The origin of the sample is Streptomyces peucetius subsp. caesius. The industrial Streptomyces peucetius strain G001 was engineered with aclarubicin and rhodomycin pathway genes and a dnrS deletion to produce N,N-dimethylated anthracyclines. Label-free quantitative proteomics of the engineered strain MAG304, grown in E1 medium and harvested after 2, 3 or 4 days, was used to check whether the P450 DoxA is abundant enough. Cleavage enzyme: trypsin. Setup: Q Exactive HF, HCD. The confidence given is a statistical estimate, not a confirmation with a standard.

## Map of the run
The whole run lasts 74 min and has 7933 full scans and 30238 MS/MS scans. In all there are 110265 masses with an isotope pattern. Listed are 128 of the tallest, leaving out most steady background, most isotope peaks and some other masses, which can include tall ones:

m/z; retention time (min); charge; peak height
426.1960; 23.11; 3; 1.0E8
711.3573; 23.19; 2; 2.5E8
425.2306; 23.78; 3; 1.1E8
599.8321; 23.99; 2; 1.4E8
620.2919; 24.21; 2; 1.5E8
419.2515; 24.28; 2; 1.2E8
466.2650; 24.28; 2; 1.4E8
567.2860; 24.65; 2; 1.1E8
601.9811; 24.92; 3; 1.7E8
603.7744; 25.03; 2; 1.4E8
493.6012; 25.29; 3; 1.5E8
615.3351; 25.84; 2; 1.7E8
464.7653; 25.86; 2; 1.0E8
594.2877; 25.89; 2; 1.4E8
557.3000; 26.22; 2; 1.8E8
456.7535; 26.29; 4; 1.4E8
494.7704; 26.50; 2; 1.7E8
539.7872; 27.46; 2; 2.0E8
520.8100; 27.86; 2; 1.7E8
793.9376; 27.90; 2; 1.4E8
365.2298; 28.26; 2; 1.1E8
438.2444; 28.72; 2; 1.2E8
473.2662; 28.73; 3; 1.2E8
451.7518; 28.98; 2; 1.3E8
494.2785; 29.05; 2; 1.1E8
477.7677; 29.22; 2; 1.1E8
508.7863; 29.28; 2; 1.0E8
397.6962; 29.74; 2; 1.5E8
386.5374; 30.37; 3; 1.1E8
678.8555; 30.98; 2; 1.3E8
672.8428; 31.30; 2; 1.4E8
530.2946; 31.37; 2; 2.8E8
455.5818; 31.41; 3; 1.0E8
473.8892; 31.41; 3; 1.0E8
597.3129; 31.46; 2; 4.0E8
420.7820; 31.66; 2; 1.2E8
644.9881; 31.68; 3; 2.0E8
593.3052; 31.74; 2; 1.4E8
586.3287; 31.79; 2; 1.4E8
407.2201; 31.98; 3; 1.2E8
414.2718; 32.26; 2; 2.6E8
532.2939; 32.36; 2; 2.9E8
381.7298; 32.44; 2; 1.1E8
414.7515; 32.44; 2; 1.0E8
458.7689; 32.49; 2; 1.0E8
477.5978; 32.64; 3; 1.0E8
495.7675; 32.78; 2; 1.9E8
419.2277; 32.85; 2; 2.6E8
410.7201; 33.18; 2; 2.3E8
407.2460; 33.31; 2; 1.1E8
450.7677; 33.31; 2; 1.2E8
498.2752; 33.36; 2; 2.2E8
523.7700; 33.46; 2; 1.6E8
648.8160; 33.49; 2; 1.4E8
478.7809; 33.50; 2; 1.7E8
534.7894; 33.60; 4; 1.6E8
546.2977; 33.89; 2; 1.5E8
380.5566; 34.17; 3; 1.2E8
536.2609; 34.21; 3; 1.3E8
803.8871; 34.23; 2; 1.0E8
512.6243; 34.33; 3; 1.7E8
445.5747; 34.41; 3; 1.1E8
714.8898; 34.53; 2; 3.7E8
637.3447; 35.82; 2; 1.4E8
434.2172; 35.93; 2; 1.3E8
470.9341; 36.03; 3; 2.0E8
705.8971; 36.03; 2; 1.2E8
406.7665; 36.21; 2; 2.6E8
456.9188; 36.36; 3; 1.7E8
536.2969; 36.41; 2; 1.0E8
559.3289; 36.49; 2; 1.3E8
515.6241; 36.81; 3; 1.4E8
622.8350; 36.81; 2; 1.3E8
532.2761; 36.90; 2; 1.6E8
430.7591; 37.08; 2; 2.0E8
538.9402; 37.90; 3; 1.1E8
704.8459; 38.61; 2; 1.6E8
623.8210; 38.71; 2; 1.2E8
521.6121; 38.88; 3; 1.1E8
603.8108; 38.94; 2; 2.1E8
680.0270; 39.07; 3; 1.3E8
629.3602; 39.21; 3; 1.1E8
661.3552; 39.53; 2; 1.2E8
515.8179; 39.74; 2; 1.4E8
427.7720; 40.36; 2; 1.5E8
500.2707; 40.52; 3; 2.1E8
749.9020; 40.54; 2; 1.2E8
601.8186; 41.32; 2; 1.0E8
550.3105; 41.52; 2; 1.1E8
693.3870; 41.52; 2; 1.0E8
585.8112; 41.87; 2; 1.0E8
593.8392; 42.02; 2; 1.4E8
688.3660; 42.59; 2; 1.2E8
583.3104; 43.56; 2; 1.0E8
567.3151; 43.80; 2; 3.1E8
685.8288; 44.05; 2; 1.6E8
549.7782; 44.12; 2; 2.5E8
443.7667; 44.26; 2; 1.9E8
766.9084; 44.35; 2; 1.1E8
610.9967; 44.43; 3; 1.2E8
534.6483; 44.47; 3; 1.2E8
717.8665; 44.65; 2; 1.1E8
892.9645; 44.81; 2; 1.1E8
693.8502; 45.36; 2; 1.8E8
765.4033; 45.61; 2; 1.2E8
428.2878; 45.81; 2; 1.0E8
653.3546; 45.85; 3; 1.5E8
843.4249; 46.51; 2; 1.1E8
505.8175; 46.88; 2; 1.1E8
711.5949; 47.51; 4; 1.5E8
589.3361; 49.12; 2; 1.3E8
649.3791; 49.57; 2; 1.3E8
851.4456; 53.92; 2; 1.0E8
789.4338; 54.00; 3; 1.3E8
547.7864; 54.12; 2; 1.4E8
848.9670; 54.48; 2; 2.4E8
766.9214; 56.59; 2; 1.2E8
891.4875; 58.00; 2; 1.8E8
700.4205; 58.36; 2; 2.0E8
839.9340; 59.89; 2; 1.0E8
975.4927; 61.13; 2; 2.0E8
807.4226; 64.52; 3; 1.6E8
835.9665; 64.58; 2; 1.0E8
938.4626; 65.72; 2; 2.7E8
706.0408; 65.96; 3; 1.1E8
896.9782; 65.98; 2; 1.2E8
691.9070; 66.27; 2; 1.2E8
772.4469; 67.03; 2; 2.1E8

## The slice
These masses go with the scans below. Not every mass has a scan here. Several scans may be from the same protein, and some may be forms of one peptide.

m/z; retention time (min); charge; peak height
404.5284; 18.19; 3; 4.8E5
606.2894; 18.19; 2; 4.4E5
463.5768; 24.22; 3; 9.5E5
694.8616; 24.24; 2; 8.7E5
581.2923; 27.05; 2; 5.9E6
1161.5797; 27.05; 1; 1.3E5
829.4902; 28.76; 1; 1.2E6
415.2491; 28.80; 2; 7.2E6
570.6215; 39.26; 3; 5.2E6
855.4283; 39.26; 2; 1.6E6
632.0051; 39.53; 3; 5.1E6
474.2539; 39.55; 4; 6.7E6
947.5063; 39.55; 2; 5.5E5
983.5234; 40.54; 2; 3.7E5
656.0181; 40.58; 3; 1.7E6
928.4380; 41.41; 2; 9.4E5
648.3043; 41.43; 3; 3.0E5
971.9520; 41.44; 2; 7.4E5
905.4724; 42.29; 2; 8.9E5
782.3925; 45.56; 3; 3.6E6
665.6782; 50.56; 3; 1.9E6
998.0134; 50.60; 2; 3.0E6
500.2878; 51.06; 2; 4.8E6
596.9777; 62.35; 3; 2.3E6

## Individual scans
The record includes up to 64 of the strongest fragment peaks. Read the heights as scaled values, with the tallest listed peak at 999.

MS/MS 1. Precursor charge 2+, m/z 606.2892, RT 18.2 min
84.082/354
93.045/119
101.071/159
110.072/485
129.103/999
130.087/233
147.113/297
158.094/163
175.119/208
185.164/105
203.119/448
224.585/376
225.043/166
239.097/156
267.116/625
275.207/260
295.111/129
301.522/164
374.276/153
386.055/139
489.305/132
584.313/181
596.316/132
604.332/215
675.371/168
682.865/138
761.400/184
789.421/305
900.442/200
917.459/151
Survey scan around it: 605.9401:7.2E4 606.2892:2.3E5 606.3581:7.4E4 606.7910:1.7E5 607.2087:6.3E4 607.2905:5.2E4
Shortlist: {"M[Oxidation]FQNADDVKK": "very high, 99%"}
Peaks accounted for:
- K-NH3 immonium, 84.08
- Q immonium, 101.07
- y1-H2O, 129.10
- y1-NH3, 130.09
- y1, 147.11
- a2, 267.12
- y2, 275.21
- b2, 295.11
- y3, 374.28
- y4, 489.31
- y5, 604.33
- y6, 675.37
- y7, 789.42
- y8-NH3, 900.44
- y8, 917.46

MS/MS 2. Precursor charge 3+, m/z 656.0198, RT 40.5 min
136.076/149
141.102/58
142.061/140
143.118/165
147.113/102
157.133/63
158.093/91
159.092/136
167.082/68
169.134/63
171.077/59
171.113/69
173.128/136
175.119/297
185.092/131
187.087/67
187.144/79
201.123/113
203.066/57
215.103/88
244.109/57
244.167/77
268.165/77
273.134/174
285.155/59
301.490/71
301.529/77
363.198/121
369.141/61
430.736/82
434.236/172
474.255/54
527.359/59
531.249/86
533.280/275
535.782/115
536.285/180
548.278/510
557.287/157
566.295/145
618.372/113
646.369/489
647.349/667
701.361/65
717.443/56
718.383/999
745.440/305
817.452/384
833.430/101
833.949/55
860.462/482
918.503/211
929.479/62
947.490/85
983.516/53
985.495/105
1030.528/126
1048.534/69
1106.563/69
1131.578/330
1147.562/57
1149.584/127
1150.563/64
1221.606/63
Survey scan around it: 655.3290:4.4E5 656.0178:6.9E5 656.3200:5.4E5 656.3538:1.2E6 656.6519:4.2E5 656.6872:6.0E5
Shortlist: {"RFTQLVDSTTVAVNASTR": "very high, 99%"}
Source protein: Gamma-glutamyl phosphate reductase (proA, A0ABY6I536)
Peaks accounted for:
- int(VA-CO), 143.12
- y1-NH3, 158.09
- int(VA), 171.11
- int(TV-CO), 173.13
- y1, 175.12
- int(TV), 201.12
- int(DS), 203.07
- int(VD), 215.10
- int(AVN), 285.16
- y3, 363.20
- b7++, 430.74
- y4, 434.24
- b8++, 474.26
- y5-NH3, 531.25
- b4, 533.28
- y5, 548.28
- b10-H2O++, 566.30
- a5, 618.37
- b5, 646.37
- y6, 647.35
- y7-NH3, 701.36
- a6, 717.44
- y7, 718.38
- b6, 745.44
- y8, 817.45
- b7, 860.46
- y9, 918.50
- b8-H2O, 929.48
- b8, 947.49
- precursor++, 983.52
- b9-H2O, 1030.53
- b9, 1048.53
- y11, 1106.56
- b10-H2O, 1131.58
- b10, 1149.58
- y12, 1221.61

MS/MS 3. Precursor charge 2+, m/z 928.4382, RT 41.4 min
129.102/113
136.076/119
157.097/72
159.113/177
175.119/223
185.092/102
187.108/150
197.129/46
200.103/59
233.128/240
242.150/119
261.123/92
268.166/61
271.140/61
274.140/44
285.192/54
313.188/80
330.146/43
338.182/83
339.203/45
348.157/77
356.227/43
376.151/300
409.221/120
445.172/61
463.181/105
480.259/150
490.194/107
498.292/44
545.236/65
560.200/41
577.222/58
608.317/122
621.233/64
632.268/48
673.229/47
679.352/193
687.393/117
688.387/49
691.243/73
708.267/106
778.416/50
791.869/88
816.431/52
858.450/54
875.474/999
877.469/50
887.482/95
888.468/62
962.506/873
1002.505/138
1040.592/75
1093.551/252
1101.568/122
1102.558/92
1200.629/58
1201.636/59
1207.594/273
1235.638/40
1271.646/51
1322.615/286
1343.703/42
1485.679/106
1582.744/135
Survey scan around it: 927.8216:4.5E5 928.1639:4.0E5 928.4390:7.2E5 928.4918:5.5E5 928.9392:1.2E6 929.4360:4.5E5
Shortlist: {"SVSPYDNMSPVAQAAYR": "very high, 99%"}
Source protein: Gamma-glutamyl phosphate reductase (proA, A0ABY6I536)
Peaks accounted for:
- Y immonium, 136.08
- int(SP-CO), 157.10
- a2, 159.11
- y1, 175.12
- int(SP), 185.09
- b2, 187.11
- int(PV), 197.13
- int(AQ), 200.10
- int(PY-CO), 233.13
- int(PY), 261.12
- int(PVA), 268.17
- int(AQA), 271.14
- b3, 274.14
- int(SPY-H2O), 330.15
- y2, 338.18
- int(SPY), 348.16
- int(PYD), 376.15
- y3, 409.22
- int(SPYD), 463.18
- y4, 480.26
- int(PYDN), 490.19
- y5, 608.32
- int(PYDNM), 621.23
- y6, 679.35
- int(PYDNMS), 708.27
- y7, 778.42
- y14++, 791.87
- y8-NH3, 858.45
- y8, 875.47
- y9, 962.51
- y10, 1093.55
- y11, 1207.59
- y12, 1322.62
- y13, 1485.68
- y14, 1582.74

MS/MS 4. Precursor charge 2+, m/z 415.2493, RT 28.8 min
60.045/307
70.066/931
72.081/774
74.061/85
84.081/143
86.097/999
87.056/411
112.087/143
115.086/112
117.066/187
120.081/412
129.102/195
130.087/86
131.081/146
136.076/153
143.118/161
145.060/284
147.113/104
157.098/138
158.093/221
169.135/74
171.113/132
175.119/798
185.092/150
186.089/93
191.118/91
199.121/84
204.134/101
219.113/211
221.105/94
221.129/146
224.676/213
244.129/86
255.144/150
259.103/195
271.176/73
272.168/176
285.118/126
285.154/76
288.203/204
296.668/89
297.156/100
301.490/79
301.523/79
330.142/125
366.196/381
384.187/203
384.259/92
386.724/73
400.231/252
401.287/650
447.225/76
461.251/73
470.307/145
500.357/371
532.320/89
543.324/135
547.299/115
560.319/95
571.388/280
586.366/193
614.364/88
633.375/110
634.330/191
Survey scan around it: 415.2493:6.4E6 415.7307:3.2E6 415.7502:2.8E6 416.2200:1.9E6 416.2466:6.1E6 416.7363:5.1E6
Shortlist: {"SGNAVLLR": "very high, 99%"}
Source protein: Gamma-glutamyl phosphate reductase (proA, A0ABY6I536)
Peaks accounted for:
- a1, 60.05
- V immonium, 72.08
- L/I immonium, 86.10
- N immonium, 87.06
- R-NH3 immonium, 112.09
- a2, 117.07
- int(AV-CO), 143.12
- b2, 145.06
- y1-NH3, 158.09
- int(AV), 171.11
- y1, 175.12
- int(NA), 186.09
- b3, 259.10
- y2-NH3, 271.18
- int(NAV), 285.15
- y2, 288.20
- b4, 330.14
- y3-NH3, 384.26
- y3, 401.29
- y4, 500.36
- y5, 571.39

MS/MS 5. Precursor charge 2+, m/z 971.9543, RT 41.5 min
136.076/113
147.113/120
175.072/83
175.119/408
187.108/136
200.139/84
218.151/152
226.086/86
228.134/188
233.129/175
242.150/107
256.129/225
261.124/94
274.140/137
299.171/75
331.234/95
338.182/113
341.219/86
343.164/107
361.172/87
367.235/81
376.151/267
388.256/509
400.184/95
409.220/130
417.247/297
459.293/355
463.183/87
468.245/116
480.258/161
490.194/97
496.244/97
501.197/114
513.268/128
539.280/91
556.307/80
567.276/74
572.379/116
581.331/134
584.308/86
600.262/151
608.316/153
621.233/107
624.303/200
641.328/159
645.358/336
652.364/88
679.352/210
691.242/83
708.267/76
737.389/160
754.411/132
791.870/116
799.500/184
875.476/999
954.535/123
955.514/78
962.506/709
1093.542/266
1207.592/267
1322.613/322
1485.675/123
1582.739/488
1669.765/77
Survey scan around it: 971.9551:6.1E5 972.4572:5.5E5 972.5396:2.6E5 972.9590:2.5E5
Against scan 3, this peptide measures about 87.03 Da heavier. The two peak together, so the shorter may have broken off the longer in the ion source. Shared peaks include scan 3's y8, y9, y10, y11, y12, y13, y14 and y14++. Moved by the same mass: that scan's b2 to 274.14 (b3 here), b3 to 361.17 (b4 here).
Shortlist: {"SSVSPYDNMSPVAQAAYR": "very high, 99%"}
Source protein: Gamma-glutamyl phosphate reductase (proA, A0ABY6I536)
Peaks accounted for:
- Y immonium, 136.08
- b2, 175.07
- y1, 175.12
- int(SV), 187.11
- int(PY-CO), 233.13
- b3-H2O, 256.13
- int(PY), 261.12
- b3, 274.14
- int(VAQ), 299.17
- y2, 338.18
- b4-H2O, 343.16
- b4, 361.17
- int(PYD), 376.15
- y3, 409.22
- int(SPYD), 463.18
- y4, 480.26
- int(PYDN), 490.19
- y5, 608.32
- int(PYDNM), 621.23
- y6, 679.35
- int(PYDNMS), 708.27
- y14++, 791.87
- y8, 875.48
- y9, 962.51
- y10, 1093.54
- y11, 1207.59
- y12, 1322.61
- y13, 1485.68
- y14, 1582.74
- y15, 1669.77

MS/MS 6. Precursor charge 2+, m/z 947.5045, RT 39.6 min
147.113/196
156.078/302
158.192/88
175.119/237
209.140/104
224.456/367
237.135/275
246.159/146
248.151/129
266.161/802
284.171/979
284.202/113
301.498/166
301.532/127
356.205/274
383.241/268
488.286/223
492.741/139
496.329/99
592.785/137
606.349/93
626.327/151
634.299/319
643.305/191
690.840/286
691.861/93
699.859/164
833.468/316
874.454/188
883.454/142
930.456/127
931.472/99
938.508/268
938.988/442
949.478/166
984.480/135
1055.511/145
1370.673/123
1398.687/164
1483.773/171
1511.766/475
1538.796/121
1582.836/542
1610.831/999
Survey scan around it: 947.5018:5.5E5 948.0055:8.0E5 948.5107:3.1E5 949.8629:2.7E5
Shortlist: {"AQRPSVC[Carbamidomethyl]NAAETLLVHK": "very high, 99%"}
Source protein: Gamma-glutamyl phosphate reductase (proA, A0ABY6I536)
Peaks accounted for:
- y1, 147.11
- int(VH-CO), 209.14
- int(VH), 237.14
- y2-H2O, 266.16
- y2, 284.17
- b3, 356.21
- y3, 383.24
- b9++, 492.74
- y4, 496.33
- b11++, 592.79
- b12-H2O++, 634.30
- b12++, 643.31
- b13-H2O++, 690.84
- b16++, 874.45
- precursor-H2O++, 938.51
- precursor-NH3++, 938.99
- b9, 984.48
- b10, 1055.51
- b13, 1398.69
- a14, 1483.77
- b14, 1511.77
- y14, 1538.80
- a15, 1582.84
- b15, 1610.83

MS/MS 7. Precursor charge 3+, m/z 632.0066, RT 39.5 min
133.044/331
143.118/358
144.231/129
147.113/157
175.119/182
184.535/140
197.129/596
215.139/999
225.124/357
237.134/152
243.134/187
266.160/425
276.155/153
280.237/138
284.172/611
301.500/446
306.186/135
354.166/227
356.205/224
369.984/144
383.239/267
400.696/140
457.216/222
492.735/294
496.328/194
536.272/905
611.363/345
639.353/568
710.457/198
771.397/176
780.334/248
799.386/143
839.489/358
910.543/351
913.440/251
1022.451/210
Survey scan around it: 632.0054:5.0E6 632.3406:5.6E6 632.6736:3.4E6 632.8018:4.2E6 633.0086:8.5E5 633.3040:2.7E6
The same neutral mass as scan 6, at another charge and at about the same time. Shared peaks include scan 6's b3, b9++, y1, y2, y3 and y4.
Shortlist: {"AQRPSVC[Carbamidomethyl]NAAETLLVHK": "very high, 99%"}
Source protein: Gamma-glutamyl phosphate reductase (proA, A0ABY6I536)
Peaks accounted for:
- C(cam) immonium, 133.04
- y1, 147.11
- y2-H2O, 266.16
- y2, 284.17
- b3, 356.21
- y3, 383.24
- b8++, 457.22
- b9++, 492.74
- y4, 496.33
- a6, 611.36
- b6, 639.35
- y6, 710.46
- a7, 771.40
- b7, 799.39
- y7, 839.49
- y8, 910.54
- b8, 913.44

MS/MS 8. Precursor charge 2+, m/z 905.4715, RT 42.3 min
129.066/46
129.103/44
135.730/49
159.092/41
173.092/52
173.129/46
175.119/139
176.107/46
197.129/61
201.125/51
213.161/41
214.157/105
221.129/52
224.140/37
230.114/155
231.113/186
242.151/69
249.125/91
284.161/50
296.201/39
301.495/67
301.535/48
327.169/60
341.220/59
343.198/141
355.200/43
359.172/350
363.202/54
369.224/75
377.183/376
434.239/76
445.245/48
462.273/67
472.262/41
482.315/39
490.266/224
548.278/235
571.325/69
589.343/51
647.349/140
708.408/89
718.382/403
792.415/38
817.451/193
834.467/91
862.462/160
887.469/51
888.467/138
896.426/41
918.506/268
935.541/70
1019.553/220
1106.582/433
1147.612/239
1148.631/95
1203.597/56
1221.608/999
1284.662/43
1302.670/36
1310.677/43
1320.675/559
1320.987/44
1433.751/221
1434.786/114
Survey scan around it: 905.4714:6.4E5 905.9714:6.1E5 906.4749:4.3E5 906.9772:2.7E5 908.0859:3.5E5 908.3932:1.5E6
Compared with scan 2, this peptide measures about 156.11 Da lighter. Recurring here: scan 2's y4, y5, y6, y7, y8, y9, y11 and y12. Moved by the same mass: that scan's b5 to 490.27 (b4 here), b6 to 589.34 (b5 here).
Shortlist: {"FTQLVDSTTVAVNASTR": "very high, 99%"}
Source protein: Gamma-glutamyl phosphate reductase (proA, A0ABY6I536)
Peaks accounted for:
- int(TV-CO), 173.13
- y1, 175.12
- int(TV), 201.13
- int(LV), 213.16
- int(QL-CO), 214.16
- a2, 221.13
- int(TQ), 230.11
- b2-H2O, 231.11
- int(QL), 242.15
- b2, 249.13
- int(QLV), 341.22
- int(TQL), 343.20
- b3-H2O, 359.17
- y3, 363.20
- b3, 377.18
- y4, 434.24
- a4, 462.27
- b4-H2O, 472.26
- b4, 490.27
- y5, 548.28
- b5-H2O, 571.33
- b5, 589.34
- y6, 647.35
- y7, 718.38
- y8, 817.45
- y9, 918.51
- y10, 1019.55
- y11, 1106.58
- y12-H2O, 1203.60
- y12, 1221.61
- y13-H2O, 1302.67
- y13, 1320.68
- y14, 1433.75

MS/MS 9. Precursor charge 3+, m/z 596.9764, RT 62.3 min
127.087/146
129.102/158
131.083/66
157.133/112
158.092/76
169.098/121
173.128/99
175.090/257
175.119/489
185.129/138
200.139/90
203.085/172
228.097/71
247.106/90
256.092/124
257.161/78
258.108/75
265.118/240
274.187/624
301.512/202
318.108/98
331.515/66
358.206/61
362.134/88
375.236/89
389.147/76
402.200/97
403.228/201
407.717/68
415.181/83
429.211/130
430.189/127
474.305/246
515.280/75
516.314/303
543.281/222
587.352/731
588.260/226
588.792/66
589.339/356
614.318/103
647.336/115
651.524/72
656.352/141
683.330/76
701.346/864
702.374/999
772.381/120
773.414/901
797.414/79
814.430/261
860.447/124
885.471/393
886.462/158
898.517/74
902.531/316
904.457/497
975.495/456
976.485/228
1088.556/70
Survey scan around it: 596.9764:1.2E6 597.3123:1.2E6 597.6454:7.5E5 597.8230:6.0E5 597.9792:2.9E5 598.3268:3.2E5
Shortlist: {"SAKDDALLAMADALEVR": "very high, 99%"}
Source protein: Gamma-glutamyl phosphate reductase (proA, A0ABY6I536)
Peaks accounted for:
- a2, 131.08
- int(AL-CO), 157.13
- y1-NH3, 158.09
- int(AM-CO), 175.09
- y1, 175.12
- int(AL), 185.13
- int(AK), 200.14
- int(AM), 203.09
- y2-NH3, 257.16
- int(ADA), 258.11
- y2, 274.19
- int(AMAD), 389.15
- b4, 402.20
- y3, 403.23
- b8++, 407.72
- int(DDAL), 415.18
- int(AKDD), 430.19
- y4, 516.31
- y5, 587.35
- b6, 588.26
- b7-H2O, 683.33
- b7, 701.35
- y6, 702.37
- y7, 773.41
- b8-NH3, 797.41
- b8, 814.43
- b9, 885.47
- y8, 904.46
- y9, 975.50

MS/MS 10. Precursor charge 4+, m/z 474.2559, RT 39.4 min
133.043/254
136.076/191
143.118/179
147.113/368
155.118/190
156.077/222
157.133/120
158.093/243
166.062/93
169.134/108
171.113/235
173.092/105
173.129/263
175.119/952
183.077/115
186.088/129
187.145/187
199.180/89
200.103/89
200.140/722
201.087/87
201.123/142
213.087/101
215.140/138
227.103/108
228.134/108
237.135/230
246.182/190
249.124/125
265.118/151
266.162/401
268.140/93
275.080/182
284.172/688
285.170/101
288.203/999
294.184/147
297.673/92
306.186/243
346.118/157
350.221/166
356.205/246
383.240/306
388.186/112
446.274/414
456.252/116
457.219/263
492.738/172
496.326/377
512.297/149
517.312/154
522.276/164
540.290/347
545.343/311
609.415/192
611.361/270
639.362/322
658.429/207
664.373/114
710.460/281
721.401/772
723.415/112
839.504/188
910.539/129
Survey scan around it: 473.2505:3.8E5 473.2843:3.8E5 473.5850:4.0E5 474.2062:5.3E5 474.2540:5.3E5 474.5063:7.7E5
The same neutral mass as scan 6, in a different charge state and at about the same time. Recurring here: scan 6's b3, b9++, y1, y2, y3 and y4.
Shortlist: {"AQRPSVC[Carbamidomethyl]NAAETLLVHK": "very high, 99%"}
Source protein: Gamma-glutamyl phosphate reductase (proA, A0ABY6I536)
Peaks accounted for:
- C(cam) immonium, 133.04
- y1, 147.11
- b2-NH3, 183.08
- b2, 200.10
- y2-H2O, 266.16
- y2, 284.17
- int(C[Carbamidomethyl]NA), 346.12
- int(LVH), 350.22
- b3, 356.21
- y3, 383.24
- b8++, 457.22
- b9++, 492.74
- y4, 496.33
- a5, 512.30
- b5-H2O, 522.28
- b5, 540.29
- y5, 609.42
- a6, 611.36
- b6, 639.36
- y6, 710.46
- y7, 839.50
- y8, 910.54

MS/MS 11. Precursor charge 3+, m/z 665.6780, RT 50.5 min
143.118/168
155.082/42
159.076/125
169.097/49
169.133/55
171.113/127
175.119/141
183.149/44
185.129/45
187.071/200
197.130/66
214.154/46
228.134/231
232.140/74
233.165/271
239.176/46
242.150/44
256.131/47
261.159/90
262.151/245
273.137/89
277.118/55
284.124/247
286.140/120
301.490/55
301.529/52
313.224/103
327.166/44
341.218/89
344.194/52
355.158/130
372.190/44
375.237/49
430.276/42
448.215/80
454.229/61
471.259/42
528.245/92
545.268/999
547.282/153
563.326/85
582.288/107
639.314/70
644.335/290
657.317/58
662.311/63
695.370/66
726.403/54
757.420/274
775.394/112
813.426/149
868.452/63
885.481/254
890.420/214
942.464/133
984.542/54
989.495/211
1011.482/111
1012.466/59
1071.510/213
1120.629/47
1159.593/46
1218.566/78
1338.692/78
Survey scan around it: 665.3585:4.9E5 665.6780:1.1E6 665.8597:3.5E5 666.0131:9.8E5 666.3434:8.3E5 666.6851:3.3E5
Shortlist: {"DAVGGSGLPADAVQLVPGESR": "very high, 99%"}
Source protein: Gamma-glutamyl phosphate reductase (proA, A0ABY6I536)
Peaks accounted for:
- int(AV-CO), 143.12
- int(PG), 155.08
- a2, 159.08
- int(PA), 169.10
- int(VP-CO), 169.13
- int(AV), 171.11
- y1, 175.12
- b2, 187.07
- int(VP), 197.13
- int(QL-CO), 214.15
- int(VQ), 228.13
- int(QL), 242.15
- y2, 262.15
- y5++, 273.14
- int(PAD), 284.12
- b3, 286.14
- int(VQL), 341.22
- int(PADA), 355.16
- y4, 448.22
- int(PADAV), 454.23
- y5-NH3, 528.25
- y5, 545.27
- int(PADAVQ), 582.29
- b8-H2O, 639.31
- y6, 644.34
- b8, 657.32
- y14++, 726.40
- y7, 757.42
- y8-NH3, 868.45
- y8, 885.48
- y9, 984.54
- b12, 1011.48
- y13, 1338.69

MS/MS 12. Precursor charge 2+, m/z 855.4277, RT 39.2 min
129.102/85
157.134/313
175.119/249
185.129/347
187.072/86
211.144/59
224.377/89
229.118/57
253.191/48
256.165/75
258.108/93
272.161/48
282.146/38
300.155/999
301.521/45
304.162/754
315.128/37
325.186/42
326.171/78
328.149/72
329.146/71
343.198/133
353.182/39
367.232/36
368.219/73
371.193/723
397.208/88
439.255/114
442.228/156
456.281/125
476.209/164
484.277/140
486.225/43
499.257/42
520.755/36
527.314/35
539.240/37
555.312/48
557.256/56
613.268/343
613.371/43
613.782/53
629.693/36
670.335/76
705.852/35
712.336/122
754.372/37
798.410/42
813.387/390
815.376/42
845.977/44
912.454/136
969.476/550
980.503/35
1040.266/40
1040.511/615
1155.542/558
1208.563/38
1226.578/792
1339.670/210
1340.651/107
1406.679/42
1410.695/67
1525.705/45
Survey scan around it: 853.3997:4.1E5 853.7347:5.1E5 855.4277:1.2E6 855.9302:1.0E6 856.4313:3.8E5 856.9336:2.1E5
Shortlist: {"ALDALADAGVTVHGDER": "very high, 99%"}
Source protein: Gamma-glutamyl phosphate reductase (proA, A0ABY6I536)
Peaks accounted for:
- a2, 157.13
- y1, 175.12
- b2, 185.13
- int(DA), 187.07
- int(LD), 229.12
- int(ALA), 256.17
- int(ADA), 258.11
- a3, 272.16
- b3-H2O, 282.15
- b3, 300.16
- y2, 304.16
- int(ADAG), 315.13
- a4, 343.20
- b4-H2O, 353.18
- b4, 371.19
- a5, 456.28
- y4, 476.21
- b5, 484.28
- y10++, 520.76
- b6, 555.31
- y5, 613.27
- b7, 670.34
- y14++, 705.85
- y6, 712.34
- y7, 813.39
- y8, 912.45
- y9, 969.48
- b11-H2O, 980.50
- y10, 1040.51
- y11, 1155.54
- y12-H2O, 1208.56
- y12, 1226.58
- y13, 1339.67
- b15, 1406.68
- y14, 1410.70

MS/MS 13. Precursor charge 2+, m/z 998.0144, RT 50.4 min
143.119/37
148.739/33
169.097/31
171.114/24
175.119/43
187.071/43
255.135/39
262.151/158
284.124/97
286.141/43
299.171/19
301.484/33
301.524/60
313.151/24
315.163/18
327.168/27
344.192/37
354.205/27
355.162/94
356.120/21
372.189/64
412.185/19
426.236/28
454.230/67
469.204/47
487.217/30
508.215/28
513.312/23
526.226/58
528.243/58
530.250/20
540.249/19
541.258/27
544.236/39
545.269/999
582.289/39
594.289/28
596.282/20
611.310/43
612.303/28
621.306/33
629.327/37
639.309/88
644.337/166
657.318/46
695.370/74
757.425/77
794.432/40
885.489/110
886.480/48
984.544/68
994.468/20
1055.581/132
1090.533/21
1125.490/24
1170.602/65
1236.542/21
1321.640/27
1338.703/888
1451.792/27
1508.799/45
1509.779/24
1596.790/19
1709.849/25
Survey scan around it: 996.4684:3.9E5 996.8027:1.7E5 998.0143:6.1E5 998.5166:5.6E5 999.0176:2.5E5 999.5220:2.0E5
Same neutral mass as scan 11, at another charge and at about the same time. Recurring here: that scan's y1, y2, y5, y6, y7, y8, y9 and y13.
Shortlist: {"DAVGGSGLPADAVQLVPGESR": "very high, 99%"}
Source protein: Gamma-glutamyl phosphate reductase (proA, A0ABY6I536)
Peaks accounted for:
- int(AV-CO), 143.12
- int(PA), 169.10
- int(AV), 171.11
- y1, 175.12
- b2, 187.07
- y2, 262.15
- int(PAD), 284.12
- b3, 286.14
- int(AVQ), 299.17
- int(PADA), 355.16
- int(PADAV), 454.23
- b6-H2O, 469.20
- b6, 487.22
- b7-H2O, 526.23
- y5-NH3, 528.24
- b7, 544.24
- y5, 545.27
- int(PADAVQ), 582.29
- a8, 629.33
- b8-H2O, 639.31
- y6, 644.34
- b8, 657.32
- y7, 757.43
- y8, 885.49
- y9, 984.54
- y10, 1055.58
- y11, 1170.60
- y13, 1338.70
- y14, 1451.79
- y15, 1508.80
- y18, 1709.85

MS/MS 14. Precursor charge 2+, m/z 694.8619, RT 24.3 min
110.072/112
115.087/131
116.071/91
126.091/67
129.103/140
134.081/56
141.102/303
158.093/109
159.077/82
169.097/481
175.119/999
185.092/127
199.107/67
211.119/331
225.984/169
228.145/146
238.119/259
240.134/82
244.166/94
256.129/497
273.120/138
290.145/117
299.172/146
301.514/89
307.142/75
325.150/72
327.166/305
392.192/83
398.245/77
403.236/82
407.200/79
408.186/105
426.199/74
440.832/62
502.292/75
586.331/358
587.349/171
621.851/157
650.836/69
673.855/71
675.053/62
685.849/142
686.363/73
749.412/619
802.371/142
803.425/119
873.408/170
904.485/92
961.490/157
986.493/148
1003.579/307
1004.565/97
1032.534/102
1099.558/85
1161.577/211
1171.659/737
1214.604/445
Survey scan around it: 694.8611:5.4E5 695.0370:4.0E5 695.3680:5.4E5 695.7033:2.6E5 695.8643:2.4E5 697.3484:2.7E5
Shortlist: {"AREAGTSEAIIDR": "very high, 99%"}
Source protein: Gamma-glutamyl phosphate reductase (proA, A0ABY6I536)
Peaks accounted for:
- y1-NH3, 158.09
- y1, 175.12
- b2-NH3, 211.12
- b2, 228.15
- y2-NH3, 273.12
- y2, 290.15
- y3, 403.24
- y5, 587.35
- y12-NH3++, 650.84
- precursor-H2O++, 685.85
- b8, 802.37
- y7, 803.43
- b9, 873.41
- y8, 904.49
- y9, 961.49
- b10, 986.49
- y10, 1032.53
- y11, 1161.58
- b12, 1214.60

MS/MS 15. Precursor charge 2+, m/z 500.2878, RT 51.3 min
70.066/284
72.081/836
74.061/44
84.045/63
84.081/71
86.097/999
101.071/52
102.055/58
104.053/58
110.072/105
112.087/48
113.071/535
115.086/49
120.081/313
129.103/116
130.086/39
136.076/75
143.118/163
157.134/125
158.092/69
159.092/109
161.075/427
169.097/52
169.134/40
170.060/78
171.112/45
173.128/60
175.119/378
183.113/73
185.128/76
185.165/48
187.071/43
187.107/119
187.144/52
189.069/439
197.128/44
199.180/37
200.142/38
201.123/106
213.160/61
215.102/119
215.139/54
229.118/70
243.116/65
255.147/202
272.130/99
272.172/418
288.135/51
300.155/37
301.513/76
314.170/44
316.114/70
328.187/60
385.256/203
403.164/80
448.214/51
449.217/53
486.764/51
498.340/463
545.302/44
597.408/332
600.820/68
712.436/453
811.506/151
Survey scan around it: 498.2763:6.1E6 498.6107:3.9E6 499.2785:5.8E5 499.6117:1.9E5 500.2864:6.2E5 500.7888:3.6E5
Shortlist: {"GMVDVLIPR": "very high, 99%"}
Source protein: Gamma-glutamyl phosphate reductase (proA, A0ABY6I536)
Peaks accounted for:
- P immonium, 70.07
- V immonium, 72.08
- L/I immonium, 86.10
- M immonium, 104.05
- R-NH3 immonium, 112.09
- y1-NH3, 158.09
- a2, 161.08
- y1, 175.12
- int(VL-CO), 185.17
- int(VD-CO), 187.11
- b2, 189.07
- int(VL), 213.16
- int(VD), 215.10
- y2-NH3, 255.15
- y2, 272.17
- b3, 288.14
- int(VDV), 314.17
- int(DVL), 328.19
- y3, 385.26
- b4, 403.16
- y4, 498.34
- y5, 597.41
- y6, 712.44
- y7, 811.51

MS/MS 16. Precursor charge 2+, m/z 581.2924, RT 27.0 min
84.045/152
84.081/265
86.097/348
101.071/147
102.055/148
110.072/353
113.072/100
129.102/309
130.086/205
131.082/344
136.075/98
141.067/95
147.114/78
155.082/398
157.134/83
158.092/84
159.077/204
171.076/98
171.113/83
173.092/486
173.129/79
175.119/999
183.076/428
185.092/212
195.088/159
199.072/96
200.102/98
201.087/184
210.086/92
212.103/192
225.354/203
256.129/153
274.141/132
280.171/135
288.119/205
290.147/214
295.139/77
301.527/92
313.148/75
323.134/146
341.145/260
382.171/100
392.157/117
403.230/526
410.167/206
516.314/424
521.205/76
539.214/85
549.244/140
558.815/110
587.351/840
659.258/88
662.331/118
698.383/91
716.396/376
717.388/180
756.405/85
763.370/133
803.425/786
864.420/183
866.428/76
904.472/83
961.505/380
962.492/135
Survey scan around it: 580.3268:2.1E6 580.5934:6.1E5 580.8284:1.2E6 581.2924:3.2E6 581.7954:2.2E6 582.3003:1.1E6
Relative to scan 14, this peptide measures about 227.14 Da lighter. The peaks in common include scan 14's y1, y2, y3, y5, y7, y8 and y9.
Shortlist: {"EAGTSEAIIDR": "very high, 99%"}
Source protein: Gamma-glutamyl phosphate reductase (proA, A0ABY6I536)
Peaks accounted for:
- E-H2O immonium, 84.05
- L/I immonium, 86.10
- a1, 102.06
- int(GT-CO), 131.08
- int(GT-H2O), 141.07
- y1-NH3, 158.09
- int(GT), 159.08
- a2, 173.09
- y1, 175.12
- b2-H2O, 183.08
- b2, 201.09
- int(SEA), 288.12
- y2, 290.15
- b4-H2O, 341.15
- y3, 403.23
- y4, 516.31
- y5, 587.35
- y6-H2O, 698.38
- y6, 716.40
- y7, 803.43
- y8, 904.47
- y9, 961.51

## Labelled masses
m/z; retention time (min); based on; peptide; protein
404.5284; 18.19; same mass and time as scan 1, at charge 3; M[Oxidation]FQNADDVKK; -
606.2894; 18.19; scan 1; M[Oxidation]FQNADDVKK; -
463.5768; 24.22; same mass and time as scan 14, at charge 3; AREAGTSEAIIDR; proA
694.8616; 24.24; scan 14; AREAGTSEAIIDR; proA
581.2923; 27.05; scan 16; EAGTSEAIIDR; proA
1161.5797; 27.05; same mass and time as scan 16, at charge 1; EAGTSEAIIDR; proA
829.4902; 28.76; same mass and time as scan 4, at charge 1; SGNAVLLR; proA
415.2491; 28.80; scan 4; SGNAVLLR; proA
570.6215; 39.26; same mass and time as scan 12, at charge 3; ALDALADAGVTVHGDER; proA
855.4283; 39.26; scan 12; ALDALADAGVTVHGDER; proA
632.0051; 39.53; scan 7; AQRPSVC[Carbamidomethyl]NAAETLLVHK; proA
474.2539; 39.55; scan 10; AQRPSVC[Carbamidomethyl]NAAETLLVHK; proA
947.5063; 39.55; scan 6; AQRPSVC[Carbamidomethyl]NAAETLLVHK; proA
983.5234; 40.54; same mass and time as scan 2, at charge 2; RFTQLVDSTTVAVNASTR; proA
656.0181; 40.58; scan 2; RFTQLVDSTTVAVNASTR; proA
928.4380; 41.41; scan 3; SVSPYDNMSPVAQAAYR; proA
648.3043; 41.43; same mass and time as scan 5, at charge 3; SSVSPYDNMSPVAQAAYR; proA
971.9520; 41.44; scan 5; SSVSPYDNMSPVAQAAYR; proA
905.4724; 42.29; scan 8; FTQLVDSTTVAVNASTR; proA
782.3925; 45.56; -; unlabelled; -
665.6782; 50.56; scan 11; DAVGGSGLPADAVQLVPGESR; proA
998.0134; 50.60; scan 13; DAVGGSGLPADAVQLVPGESR; proA
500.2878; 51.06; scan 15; GMVDVLIPR; proA
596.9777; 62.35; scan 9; SAKDDALLAMADALEVR; proA

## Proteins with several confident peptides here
- Scans 2, 3, 4, 5, 6, 7, 8, 9, 10, 11, 12, 13, 14, 15 and 16: 12 peptides of Gamma-glutamyl phosphate reductase (proA, A0ABY6I536). These scans cover residues 5-22, 36-52, 67-79, 150-157, 175-195, 206-214, 261-277, 287-303 and 368-385 of its 430 residues.